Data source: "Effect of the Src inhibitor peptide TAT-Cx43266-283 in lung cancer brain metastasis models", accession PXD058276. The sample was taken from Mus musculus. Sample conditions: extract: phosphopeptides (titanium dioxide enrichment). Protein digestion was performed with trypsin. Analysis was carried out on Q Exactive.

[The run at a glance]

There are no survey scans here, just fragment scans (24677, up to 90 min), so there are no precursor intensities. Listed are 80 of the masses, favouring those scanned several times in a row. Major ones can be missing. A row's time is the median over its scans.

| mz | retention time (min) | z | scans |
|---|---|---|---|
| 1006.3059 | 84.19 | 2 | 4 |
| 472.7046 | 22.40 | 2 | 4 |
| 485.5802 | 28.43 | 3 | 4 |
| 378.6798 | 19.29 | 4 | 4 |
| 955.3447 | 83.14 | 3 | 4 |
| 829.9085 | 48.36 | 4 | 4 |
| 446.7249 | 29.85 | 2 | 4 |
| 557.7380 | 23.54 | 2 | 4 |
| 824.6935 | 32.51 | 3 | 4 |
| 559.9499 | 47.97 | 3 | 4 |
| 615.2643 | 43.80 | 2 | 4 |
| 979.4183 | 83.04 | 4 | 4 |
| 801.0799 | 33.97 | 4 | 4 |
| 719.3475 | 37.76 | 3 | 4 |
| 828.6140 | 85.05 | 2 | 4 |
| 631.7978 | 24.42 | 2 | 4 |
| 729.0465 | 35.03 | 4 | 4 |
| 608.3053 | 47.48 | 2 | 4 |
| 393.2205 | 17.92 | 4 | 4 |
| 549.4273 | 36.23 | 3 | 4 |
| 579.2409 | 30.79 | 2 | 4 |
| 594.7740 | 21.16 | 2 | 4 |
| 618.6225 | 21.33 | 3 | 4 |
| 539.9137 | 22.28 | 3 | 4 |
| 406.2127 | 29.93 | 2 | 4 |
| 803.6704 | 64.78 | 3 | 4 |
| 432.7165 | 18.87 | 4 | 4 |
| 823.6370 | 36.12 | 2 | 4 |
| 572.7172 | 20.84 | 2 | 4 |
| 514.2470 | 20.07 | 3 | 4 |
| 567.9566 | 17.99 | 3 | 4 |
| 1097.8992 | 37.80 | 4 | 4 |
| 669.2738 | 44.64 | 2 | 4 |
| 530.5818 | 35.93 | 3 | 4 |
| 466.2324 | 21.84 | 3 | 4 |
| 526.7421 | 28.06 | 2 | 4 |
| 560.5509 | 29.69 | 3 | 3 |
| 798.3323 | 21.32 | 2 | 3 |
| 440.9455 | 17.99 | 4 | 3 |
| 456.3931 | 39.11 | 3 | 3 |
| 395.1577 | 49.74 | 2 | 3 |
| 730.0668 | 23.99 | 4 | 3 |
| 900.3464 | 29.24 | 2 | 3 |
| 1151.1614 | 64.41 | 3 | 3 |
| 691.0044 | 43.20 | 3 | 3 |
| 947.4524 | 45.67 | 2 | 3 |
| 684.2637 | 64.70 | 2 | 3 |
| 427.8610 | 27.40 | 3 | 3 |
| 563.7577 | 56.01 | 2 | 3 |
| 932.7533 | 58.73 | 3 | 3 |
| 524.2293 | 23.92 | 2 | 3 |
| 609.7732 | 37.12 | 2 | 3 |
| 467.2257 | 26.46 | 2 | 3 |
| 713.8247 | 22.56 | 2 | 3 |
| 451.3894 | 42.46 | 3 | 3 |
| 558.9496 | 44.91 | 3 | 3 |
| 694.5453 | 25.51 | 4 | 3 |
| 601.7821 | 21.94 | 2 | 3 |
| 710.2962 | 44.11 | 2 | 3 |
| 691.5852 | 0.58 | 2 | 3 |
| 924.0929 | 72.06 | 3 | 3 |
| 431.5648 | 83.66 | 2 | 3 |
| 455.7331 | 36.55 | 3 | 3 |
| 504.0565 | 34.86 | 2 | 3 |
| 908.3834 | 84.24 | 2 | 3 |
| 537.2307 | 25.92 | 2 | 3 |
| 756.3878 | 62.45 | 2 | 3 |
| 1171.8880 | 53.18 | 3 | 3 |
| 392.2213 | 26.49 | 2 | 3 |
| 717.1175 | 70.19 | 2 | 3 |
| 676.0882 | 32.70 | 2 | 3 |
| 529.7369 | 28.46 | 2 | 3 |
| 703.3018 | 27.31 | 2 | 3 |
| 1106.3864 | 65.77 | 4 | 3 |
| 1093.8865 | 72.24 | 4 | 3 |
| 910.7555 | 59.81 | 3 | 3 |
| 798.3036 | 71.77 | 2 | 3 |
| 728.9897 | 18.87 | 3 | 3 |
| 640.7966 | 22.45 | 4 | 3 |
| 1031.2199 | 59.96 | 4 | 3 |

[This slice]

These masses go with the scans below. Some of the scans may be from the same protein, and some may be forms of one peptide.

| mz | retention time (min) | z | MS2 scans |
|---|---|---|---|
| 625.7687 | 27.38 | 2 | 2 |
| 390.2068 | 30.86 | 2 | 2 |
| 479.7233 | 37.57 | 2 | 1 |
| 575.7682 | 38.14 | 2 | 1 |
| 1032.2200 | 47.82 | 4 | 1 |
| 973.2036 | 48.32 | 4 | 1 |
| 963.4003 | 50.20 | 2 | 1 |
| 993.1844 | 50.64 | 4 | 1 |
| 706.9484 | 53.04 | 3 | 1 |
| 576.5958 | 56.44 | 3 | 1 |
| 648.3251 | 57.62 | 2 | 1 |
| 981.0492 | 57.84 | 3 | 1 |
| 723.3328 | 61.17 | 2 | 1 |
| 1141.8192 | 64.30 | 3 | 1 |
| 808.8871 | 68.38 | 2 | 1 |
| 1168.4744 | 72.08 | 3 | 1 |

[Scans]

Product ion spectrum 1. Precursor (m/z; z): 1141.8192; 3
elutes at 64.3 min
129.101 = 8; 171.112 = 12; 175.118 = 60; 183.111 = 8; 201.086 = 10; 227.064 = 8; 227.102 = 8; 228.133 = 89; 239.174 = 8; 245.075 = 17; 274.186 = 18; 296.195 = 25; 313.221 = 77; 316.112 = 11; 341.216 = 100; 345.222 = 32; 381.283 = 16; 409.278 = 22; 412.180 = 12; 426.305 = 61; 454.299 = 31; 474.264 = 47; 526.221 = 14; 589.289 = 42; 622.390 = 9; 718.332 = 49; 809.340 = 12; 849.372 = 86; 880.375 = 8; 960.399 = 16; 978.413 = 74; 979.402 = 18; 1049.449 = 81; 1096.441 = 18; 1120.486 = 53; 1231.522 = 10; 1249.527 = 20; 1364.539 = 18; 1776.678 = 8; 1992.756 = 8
ID: LGGLLPAGGENGPEATDVS[+79.9663]DEDEAAEMEDEAVR
Probability correct: 0.90
Lower-ranked matches: LGGLLPAGGENGPEAT[+79.9663]DVSDEDEAAEMEDEAVR (0.10)
The fragments leave the site open.
Annotated peaks (best match):
175.118 → y1 +R
274.186 → y2 +V
345.222 → y3 +A
474.264 → y4 +E
589.289 → y5 +D
718.332 → y6 +E
849.372 → y7 +M
978.413 → y8 +E
1049.449 → y9 +A
1120.486 → y10 +A
1249.527 → y11 +E
171.112 → b2 +LG
228.133 → b3 +G
341.216 → b4 +L
454.299 → b5 +L
622.390 → b7 +PA
960.399 → y8-H2O
1231.522 → y11-H2O
313.221 → a4
426.305 → a5
201.086 → internal EA
227.064 → internal DE-H2O
227.102 → internal PE
245.075 → internal DE
316.112 → internal DEA
412.180 → internal PAGGE
526.221 → internal PAGGEN

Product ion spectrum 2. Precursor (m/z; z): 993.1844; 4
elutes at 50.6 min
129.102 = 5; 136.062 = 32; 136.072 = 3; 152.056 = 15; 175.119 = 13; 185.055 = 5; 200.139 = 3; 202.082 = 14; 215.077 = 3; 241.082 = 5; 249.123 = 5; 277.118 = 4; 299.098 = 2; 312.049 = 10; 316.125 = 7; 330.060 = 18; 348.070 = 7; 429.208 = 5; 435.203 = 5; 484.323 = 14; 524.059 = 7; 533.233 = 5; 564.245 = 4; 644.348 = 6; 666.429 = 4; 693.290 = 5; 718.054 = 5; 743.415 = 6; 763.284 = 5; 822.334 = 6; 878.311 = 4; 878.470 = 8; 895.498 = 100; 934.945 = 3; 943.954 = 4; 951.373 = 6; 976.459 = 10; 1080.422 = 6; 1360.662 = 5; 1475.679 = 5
ID: NSNLMQANQTENHQLAES[+79.9663]PGHLDSC[+57.0215]ELQVQLNNR
Probability correct: 0.55
Lower-ranked matches: none of these (0.45)
Annotated peaks:
175.119 → y1 +R
644.348 → y5
743.415 → y6 +V
1360.662 → y11
1475.679 → y12 +D
202.082 → b2 +NS
316.125 → b3 +N
429.208 → b4 +L
185.055 → b2-NH3
299.098 → b3-NH3

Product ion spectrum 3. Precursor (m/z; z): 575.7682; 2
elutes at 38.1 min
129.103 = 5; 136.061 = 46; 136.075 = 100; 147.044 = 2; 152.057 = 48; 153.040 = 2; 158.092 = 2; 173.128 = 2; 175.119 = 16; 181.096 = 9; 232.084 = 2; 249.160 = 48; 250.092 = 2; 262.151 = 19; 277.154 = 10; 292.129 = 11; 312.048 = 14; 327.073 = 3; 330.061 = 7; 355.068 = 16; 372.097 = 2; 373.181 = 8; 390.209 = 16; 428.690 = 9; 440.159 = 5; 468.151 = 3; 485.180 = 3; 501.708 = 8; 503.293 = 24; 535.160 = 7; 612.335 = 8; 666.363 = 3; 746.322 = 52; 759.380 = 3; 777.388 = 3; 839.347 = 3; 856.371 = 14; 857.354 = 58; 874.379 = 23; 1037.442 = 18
ID: IYQY[+79.9663]IQSR
Probability correct: 0.99
Lower-ranked matches: -
Annotated peaks:
175.119 → y1 +R
262.151 → y2 +S
390.209 → y3 +Q
503.293 → y4 +I
746.322 → y5 +Y[+79.9663]
874.379 → y6 +Q
1037.442 → y7 +Y
277.154 → b2 +IY
158.092 → y1-NH3
373.181 → y3-NH3
856.371 → y6-H2O
857.354 → y6-NH3
428.690 → y6-H2O++
249.160 → a2
292.129 → internal YQ
372.097 → internal QY[+79.9663]
485.180 → internal QY[+79.9663]I
535.160 → internal YQY[+79.9663]
136.075 → Y immonium

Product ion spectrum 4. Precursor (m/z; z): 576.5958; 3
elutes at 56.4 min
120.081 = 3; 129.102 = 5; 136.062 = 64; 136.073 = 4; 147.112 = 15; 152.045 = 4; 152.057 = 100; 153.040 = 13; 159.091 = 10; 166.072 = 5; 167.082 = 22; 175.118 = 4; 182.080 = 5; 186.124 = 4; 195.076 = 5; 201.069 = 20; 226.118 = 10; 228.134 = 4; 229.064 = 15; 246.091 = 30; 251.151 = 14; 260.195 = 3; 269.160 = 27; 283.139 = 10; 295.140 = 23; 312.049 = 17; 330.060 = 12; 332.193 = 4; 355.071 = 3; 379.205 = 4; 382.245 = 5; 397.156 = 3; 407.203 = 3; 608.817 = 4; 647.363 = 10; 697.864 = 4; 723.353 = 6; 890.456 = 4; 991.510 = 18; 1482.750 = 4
ID: MNVS[+79.9663]PQTGWHQLHL
Probability correct: 0.99
Lower-ranked matches: -
Annotated peaks:
269.160 → y2 +HL
382.245 → y3 +L
647.363 → y5 +HQ
890.456 → y7 +GW
991.510 → y8 +T
608.817 → y10++ +PQ
246.091 → b2 +MN
251.151 → y2-H2O
229.064 → b2-NH3
159.091 → W immonium

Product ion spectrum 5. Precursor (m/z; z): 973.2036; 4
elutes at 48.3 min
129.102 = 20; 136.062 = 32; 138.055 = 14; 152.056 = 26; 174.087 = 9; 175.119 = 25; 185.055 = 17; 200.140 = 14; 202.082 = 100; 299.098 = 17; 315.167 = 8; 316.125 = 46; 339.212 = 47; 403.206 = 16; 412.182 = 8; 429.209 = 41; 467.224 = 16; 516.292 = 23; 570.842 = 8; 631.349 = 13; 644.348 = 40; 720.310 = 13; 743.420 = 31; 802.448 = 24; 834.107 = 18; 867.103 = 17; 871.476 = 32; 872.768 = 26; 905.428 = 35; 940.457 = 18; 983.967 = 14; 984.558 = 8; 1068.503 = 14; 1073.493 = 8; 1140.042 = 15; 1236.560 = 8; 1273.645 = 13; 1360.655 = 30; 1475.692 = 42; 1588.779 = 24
ID: NSNLMQANQTENHQLAESPGHLDSC[+57.0215]ELQVQLNNR
Probability correct: 0.90
Lower-ranked matches: -
Annotated peaks:
175.119 → y1 +R
403.206 → y3 +NN
516.292 → y4 +L
644.348 → y5 +Q
743.420 → y6 +V
871.476 → y7 +Q
984.558 → y8 +L
1273.645 → y10 +C[+57.0215]E
1360.655 → y11 +S
1475.692 → y12 +D
1588.779 → y13 +L
940.457 → y16++ +PGH
983.967 → y17++ +S
202.082 → b2 +NS
316.125 → b3 +N
429.209 → b4 +L
185.055 → b2-NH3
299.098 → b3-NH3
412.182 → b4-NH3
174.087 → a2
315.167 → internal SNL

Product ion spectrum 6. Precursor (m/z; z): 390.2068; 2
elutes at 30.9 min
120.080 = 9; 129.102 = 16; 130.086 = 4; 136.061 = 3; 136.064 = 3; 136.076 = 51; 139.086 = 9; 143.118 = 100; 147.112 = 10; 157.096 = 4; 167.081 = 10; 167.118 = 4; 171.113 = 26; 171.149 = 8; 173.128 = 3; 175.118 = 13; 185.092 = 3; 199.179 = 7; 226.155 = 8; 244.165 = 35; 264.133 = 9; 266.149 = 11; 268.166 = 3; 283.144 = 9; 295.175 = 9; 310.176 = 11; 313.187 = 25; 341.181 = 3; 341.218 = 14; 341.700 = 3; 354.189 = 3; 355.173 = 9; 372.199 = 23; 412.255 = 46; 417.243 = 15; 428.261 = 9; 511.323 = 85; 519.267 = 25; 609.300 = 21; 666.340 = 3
ID: GLVVS[+79.9663]PK
Probability correct: 0.45
Lower-ranked matches: AVVVS[+79.9663]PK (0.45)
Different peptides fit this precursor.
Annotated peaks (best match):
147.112 → y1 +K
244.165 → y2 +P
609.300 → y5 +VVS[+79.9663]
171.113 → b2 +GL
129.102 → y1-H2O
130.086 → y1-NH3
226.155 → y2-H2O
313.187 → y3-H3PO4
412.255 → y4-H3PO4
511.323 → y5-H3PO4
143.118 → a2
341.218 → prec-H3PO4++

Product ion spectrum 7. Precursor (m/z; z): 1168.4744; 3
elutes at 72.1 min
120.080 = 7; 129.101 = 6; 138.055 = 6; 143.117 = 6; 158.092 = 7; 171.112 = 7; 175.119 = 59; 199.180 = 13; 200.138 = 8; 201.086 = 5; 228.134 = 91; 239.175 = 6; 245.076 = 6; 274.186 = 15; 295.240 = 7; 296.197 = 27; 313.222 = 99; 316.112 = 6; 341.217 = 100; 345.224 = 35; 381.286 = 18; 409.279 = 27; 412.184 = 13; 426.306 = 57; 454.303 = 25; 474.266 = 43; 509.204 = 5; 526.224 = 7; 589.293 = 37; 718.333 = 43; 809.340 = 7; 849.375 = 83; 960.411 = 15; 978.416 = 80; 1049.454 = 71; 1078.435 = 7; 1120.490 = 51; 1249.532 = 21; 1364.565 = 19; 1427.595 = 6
Against scan 1, the neutral mass is about 79.97 Da heavier. Shared peaks include that scan's y4, y5, y6, y7, y8, y9, y10 and y11.
ID: LGGLLPAGGENGPEAT[+79.9663]DVS[+79.9663]DEDEAAEMEDEAVR
Probability correct: 0.99
Lower-ranked matches: -
Annotated peaks:
175.119 → y1 +R
274.186 → y2 +V
345.224 → y3 +A
474.266 → y4 +E
589.293 → y5 +D
718.333 → y6 +E
849.375 → y7 +M
978.416 → y8 +E
1049.454 → y9 +A
1120.490 → y10 +A
1249.532 → y11 +E
1364.565 → y12 +D
171.112 → b2 +LG
228.134 → b3 +G
341.217 → b4 +L
454.303 → b5 +L
158.092 → y1-NH3
960.411 → y8-H2O
143.117 → a2
200.138 → a3
313.222 → a4
426.306 → a5
201.086 → internal EA
245.076 → internal DE
316.112 → internal DEA
412.184 → internal PAGGE
526.224 → internal PAGGEN

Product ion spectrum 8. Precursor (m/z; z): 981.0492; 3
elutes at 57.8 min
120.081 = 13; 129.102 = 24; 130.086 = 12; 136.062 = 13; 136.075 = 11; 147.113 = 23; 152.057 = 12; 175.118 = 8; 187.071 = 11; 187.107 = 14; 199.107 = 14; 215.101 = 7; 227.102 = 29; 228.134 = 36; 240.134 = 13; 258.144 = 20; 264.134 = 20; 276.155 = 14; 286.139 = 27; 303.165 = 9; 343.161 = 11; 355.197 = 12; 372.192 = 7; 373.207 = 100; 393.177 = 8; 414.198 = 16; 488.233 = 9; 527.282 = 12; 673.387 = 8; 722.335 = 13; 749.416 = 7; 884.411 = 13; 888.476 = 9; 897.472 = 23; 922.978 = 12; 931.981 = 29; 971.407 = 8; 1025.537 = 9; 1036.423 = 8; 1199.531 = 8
ID: ADVQLFMADDAYS[+79.9663]HHS[+79.9663]GVDYADPEK
Probability correct: 0.70
Lower-ranked matches: ADVQLFMADDAY[+79.9663]SHHS[+79.9663]GVDYADPEK (0.20); none of these (0.10)
The fragments leave the site open.
Annotated peaks (best match):
147.113 → y1 +K
276.155 → y2 +E
373.207 → y3 +P
187.107 → y3++
488.233 → y4 +D
722.335 → y6 +YA
187.071 → b2 +AD
286.139 → b3 +V
414.198 → b4 +Q
527.282 → b5 +L
129.102 → y1-H2O
130.086 → y1-NH3
355.197 → y3-H2O
1199.531 → y11-H3PO4
258.144 → a3
199.107 → internal PE-CO
215.101 → internal DV
227.102 → internal PE
228.134 → internal VQ
343.161 → internal DVQ
120.081 → F immonium
136.075 → Y immonium

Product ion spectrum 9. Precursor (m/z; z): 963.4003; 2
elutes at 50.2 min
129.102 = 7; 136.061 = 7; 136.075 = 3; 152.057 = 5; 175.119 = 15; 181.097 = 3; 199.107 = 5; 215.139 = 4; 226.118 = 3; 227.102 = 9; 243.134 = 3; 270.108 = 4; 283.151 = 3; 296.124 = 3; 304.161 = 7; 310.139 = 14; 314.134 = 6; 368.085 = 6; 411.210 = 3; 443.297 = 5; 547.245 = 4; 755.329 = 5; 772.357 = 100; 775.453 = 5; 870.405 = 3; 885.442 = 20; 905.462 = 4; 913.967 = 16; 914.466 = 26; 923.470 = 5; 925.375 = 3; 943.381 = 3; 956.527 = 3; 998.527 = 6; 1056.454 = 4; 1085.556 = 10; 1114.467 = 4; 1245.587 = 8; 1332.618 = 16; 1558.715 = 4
ID: DAT[+79.9663]PESC[+57.0215]SLLPQNEER
Probability correct: 0.99
Lower-ranked matches: -
Annotated peaks:
175.119 → y1 +R
304.161 → y2 +E
547.245 → y4 +NE
772.357 → y6 +PQ
885.442 → y7 +L
998.527 → y8 +L
1085.556 → y9 +S
1245.587 → y10 +C[+57.0215]
1332.618 → y11 +S
1558.715 → y13 +PE
368.085 → b3 +DAT[+79.9663]
755.329 → y6-NH3
270.108 → b3-H3PO4
943.381 → b9-H3PO4
199.107 → internal PE-CO
226.118 → internal PQ
227.102 → internal PE
296.124 → internal PES-H2O
314.134 → internal PES

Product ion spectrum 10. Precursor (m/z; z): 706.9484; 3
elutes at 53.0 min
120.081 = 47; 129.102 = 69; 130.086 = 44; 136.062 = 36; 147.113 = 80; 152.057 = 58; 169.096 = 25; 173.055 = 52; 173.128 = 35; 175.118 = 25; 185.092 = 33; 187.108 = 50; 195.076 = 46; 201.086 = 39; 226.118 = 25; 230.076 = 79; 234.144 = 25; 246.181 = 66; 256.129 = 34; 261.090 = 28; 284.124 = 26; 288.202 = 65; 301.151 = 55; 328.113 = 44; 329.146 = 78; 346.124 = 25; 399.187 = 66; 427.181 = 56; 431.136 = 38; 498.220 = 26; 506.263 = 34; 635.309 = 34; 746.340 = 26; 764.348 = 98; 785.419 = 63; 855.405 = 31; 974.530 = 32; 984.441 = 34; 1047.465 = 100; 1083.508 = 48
ID: ETDVAEDDVDS[+79.9663]VEEMEVK
Probability correct: 0.90
Lower-ranked matches: -
Annotated peaks:
147.113 → y1 +K
246.181 → y2 +V
506.263 → y4 +ME
635.309 → y5 +E
764.348 → y6 +E
346.124 → b3 +ETD
129.102 → y1-H2O
130.086 → y1-NH3
746.340 → y6-H2O
1047.465 → y9-H3PO4
328.113 → b3-H2O
427.181 → b4-H2O
498.220 → b5-H2O

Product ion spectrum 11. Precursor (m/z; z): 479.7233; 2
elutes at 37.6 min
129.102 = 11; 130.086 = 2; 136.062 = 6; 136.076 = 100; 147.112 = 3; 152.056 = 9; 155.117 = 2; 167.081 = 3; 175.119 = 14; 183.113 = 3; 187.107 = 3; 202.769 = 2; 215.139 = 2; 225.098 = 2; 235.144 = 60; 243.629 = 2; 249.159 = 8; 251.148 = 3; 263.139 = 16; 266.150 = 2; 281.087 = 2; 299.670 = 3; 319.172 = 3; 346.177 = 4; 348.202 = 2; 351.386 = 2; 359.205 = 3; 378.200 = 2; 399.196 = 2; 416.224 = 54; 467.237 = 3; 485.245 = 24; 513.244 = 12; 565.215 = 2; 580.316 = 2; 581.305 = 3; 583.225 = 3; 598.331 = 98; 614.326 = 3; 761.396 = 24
ID: VYLS[+79.9663]PGSR
Probability correct: 0.99
Lower-ranked matches: -
Annotated peaks:
175.119 → y1 +R
319.172 → y3 +GS
416.224 → y4 +P
583.225 → y5 +S[+79.9663]
263.139 → b2 +VY
399.196 → y4-NH3
485.245 → y5-H3PO4
565.215 → y5-H2O
598.331 → y6-H3PO4
299.670 → y6-H3PO4++
761.396 → y7-H3PO4
235.144 → a2
281.087 → internal LS[+79.9663]
136.076 → Y immonium

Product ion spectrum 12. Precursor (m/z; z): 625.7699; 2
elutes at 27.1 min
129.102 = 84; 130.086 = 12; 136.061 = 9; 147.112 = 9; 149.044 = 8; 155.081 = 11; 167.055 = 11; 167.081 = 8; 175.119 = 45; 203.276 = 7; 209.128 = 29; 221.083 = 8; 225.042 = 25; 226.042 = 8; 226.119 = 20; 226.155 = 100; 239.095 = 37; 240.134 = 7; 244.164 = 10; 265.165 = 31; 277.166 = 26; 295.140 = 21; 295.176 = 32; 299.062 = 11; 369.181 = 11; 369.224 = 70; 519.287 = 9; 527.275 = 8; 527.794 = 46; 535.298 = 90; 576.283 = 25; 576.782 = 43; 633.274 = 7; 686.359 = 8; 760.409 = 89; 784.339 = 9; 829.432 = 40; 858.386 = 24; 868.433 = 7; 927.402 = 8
ID: KPS[+79.9663]PQPS[+79.9663]PPR
Probability correct: 0.99
Lower-ranked matches: -
Annotated peaks:
175.119 → y1 +R
369.224 → y3 +PP
633.274 → y5 +PS[+79.9663]
858.386 → y7 +PQ
226.155 → b2 +KP
535.298 → y5-H3PO4
760.409 → y7-H3PO4
927.402 → y8-H3PO4
209.128 → b2-NH3
295.176 → b3-H3PO4
784.339 → b7-H3PO4
576.782 → prec-H3PO4++
226.119 → internal PQ

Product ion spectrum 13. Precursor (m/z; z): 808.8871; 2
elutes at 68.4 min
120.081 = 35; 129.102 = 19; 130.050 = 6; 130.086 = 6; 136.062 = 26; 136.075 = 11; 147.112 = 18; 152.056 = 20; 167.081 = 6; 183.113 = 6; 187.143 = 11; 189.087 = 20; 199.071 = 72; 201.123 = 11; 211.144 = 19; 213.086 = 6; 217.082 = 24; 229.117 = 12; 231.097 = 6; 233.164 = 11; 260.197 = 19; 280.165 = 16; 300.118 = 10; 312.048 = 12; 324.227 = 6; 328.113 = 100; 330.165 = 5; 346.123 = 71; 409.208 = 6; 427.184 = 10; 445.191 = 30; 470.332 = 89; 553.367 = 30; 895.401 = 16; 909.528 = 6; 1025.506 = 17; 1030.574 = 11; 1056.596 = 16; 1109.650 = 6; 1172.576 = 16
ID: DTEVFIC[+57.0215]TT[+79.9663]PLLK
Probability correct: 0.90
Lower-ranked matches: DTEVFIC[+57.0215]T[+79.9663]TPLLK (0.05)
The fragments leave the site open.
Annotated peaks (best match):
147.112 → y1 +K
260.197 → y2 +L
470.332 → y4 +PL
1025.506 → y8
1172.576 → y9 +F
217.082 → b2 +DT
346.123 → b3 +E
445.191 → b4 +V
129.102 → y1-H2O
130.086 → y1-NH3
553.367 → y5-H3PO4
895.401 → y7-NH3
199.071 → b2-H2O
328.113 → b3-H2O
427.184 → b4-H2O
189.087 → a2
201.123 → internal EV-CO
211.144 → internal PL
213.086 → internal TE-H2O
229.117 → internal EV
231.097 → internal TE
324.227 → internal PLL
330.165 → internal TEV
120.081 → F immonium

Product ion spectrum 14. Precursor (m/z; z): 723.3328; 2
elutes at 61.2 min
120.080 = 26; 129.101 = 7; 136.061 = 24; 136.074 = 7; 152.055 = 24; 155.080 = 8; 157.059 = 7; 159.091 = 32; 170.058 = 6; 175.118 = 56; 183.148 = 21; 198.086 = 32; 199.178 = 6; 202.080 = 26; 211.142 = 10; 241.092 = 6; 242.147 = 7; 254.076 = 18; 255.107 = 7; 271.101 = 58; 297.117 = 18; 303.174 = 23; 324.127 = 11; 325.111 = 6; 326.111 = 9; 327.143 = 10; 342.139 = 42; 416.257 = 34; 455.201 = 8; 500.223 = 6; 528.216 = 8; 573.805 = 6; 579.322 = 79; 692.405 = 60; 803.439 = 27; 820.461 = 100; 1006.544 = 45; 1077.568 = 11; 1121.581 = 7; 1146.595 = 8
ID: SNS[+79.9663]AWQIYLQR
Probability correct: 0.99
Lower-ranked matches: -
Annotated peaks:
175.118 → y1 +R
303.174 → y2 +Q
416.257 → y3 +L
579.322 → y4 +Y
692.405 → y5 +I
820.461 → y6 +Q
1006.544 → y7 +W
1077.568 → y8 +A
202.080 → b2 +SN
803.439 → y6-NH3
1146.595 → y9-H3PO4
573.805 → y9-H3PO4++
271.101 → b3-H3PO4
342.139 → b4-H3PO4
528.216 → b5-H3PO4
242.147 → internal QI
136.074 → Y immonium
159.091 → W immonium

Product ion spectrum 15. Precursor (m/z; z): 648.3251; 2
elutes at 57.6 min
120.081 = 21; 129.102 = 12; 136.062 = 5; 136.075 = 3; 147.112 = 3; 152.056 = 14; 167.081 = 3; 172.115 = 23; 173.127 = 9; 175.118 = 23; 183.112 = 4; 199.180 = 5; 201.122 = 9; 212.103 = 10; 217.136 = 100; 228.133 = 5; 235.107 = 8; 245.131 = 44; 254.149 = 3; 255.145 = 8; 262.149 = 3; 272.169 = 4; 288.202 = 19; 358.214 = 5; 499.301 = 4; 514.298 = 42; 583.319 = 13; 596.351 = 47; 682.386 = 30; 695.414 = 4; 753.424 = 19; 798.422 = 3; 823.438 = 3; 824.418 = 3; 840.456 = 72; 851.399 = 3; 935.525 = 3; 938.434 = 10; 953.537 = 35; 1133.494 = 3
ID: MLISAVS[+79.9663]PEIR
Probability correct: 0.99
Lower-ranked matches: -
Annotated peaks:
175.118 → y1 +R
288.202 → y2 +I
514.298 → y4 +PE
851.399 → y7 +AVS[+79.9663]
938.434 → y8 +S
245.131 → b2 +ML
358.214 → b3 +I
583.319 → y5-H3PO4
682.386 → y6-H3PO4
753.424 → y7-H3PO4
840.456 → y8-H3PO4
953.537 → y9-H3PO4
217.136 → a2
173.127 → internal IS-CO
183.112 → internal IS-H2O
201.122 → internal IS

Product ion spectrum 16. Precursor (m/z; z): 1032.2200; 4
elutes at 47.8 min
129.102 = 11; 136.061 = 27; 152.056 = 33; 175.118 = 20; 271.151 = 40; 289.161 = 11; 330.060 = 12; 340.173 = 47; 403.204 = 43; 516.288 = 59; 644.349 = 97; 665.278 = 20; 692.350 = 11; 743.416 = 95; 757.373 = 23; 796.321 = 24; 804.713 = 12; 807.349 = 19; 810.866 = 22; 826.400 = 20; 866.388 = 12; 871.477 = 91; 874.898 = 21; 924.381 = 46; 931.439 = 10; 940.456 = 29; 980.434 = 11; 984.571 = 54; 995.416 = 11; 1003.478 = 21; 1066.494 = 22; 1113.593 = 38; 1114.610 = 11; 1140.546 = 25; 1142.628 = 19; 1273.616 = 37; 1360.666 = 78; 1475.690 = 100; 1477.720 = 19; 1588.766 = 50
Against scan 5, the neutral mass is about 236.07 Da heavier. Recurring here: scan 5's y5, y6, y7, y8, y11, y12, y13 and y16++. Shifted by that mass: that scan's b4 to 665.278 (b5 here).
ID: RNS[+79.9663]NLMQANQTENHQLAESPGHLDSC[+57.0215]ELQVQLNNR
Probability correct: 0.99
Lower-ranked matches: -
Annotated peaks:
175.118 → y1 +R
289.161 → y2 +N
403.204 → y3 +N
516.288 → y4 +L
644.349 → y5 +Q
743.416 → y6 +V
871.477 → y7 +Q
984.571 → y8 +L
1113.593 → y9 +E
1273.616 → y10 +C[+57.0215]
1360.666 → y11 +S
1475.690 → y12 +D
1588.766 → y13 +L
940.456 → y16++ +PGH
1140.546 → y20++
271.151 → b2 +RN
665.278 → b5 +S[+79.9663]NL
796.321 → b6 +M
924.381 → b7 +Q
995.416 → b8 +A
980.434 → b16++
340.173 → b3-H3PO4
826.400 → b7-H3PO4
810.866 → b14-H3PO4++
874.898 → b15-H3PO4++
931.439 → b16-H3PO4++

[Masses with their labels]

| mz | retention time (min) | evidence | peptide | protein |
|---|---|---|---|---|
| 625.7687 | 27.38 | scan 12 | KPS[+79.9663]PQPS[+79.9663]PPR | Ccnk |
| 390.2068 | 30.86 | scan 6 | GLVVS[+79.9663]PK (only a guess) | - |
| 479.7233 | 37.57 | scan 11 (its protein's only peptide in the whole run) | VYLS[+79.9663]PGSR | Cdkn1a (rests on one peptide) |
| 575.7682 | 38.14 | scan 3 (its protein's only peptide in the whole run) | IYQY[+79.9663]IQSR | Dyrk1a (or a close relative) (rests on one peptide) |
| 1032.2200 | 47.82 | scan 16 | RNS[+79.9663]NLMQANQTENHQLAESPGHLDSC[+57.0215]ELQVQLNNR | Sp100 |
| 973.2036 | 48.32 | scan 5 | NSNLMQANQTENHQLAESPGHLDSC[+57.0215]ELQVQLNNR | Sp100 |
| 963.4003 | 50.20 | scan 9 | DAT[+79.9663]PESC[+57.0215]SLLPQNEER | Sp100 |
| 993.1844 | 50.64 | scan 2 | NSNLMQANQTENHQLAES[+79.9663]PGHLDSC[+57.0215]ELQVQLNNR (uncertain) | Sp100, if the peptide is right |
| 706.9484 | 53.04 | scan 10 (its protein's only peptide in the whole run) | ETDVAEDDVDS[+79.9663]VEEMEVK | Tsr2 (rests on one peptide) |
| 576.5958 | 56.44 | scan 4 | MNVS[+79.9663]PQTGWHQLHL | Meaf6 |
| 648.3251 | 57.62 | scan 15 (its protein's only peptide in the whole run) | MLISAVS[+79.9663]PEIR | E2f8 (rests on one peptide) |
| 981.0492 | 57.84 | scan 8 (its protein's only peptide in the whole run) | ADVQLFMADDAYS[+79.9663]HHS[+79.9663]GVDYADPEK (site uncertain) | Cav2 (rests on one peptide) |
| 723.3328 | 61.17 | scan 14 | SNS[+79.9663]AWQIYLQR | Mink1 (or a close relative) |
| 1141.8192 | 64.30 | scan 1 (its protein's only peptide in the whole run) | LGGLLPAGGENGPEATDVS[+79.9663]DEDEAAEMEDEAVR (site uncertain) | Plcd1 (rests on one peptide) |
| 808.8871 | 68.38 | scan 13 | DTEVFIC[+57.0215]TT[+79.9663]PLLK (site uncertain) | Nt5c |
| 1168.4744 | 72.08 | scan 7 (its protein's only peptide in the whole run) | LGGLLPAGGENGPEAT[+79.9663]DVS[+79.9663]DEDEAAEMEDEAVR | Plcd1 (rests on one peptide) |

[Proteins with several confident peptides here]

- Scans 5, 9 and 16: 3 peptides of Nuclear autoantigen Sp-100 (Sp100, O35892). These scans cover residues 172-222 of its 482 residues. Scan 2 may belong here too.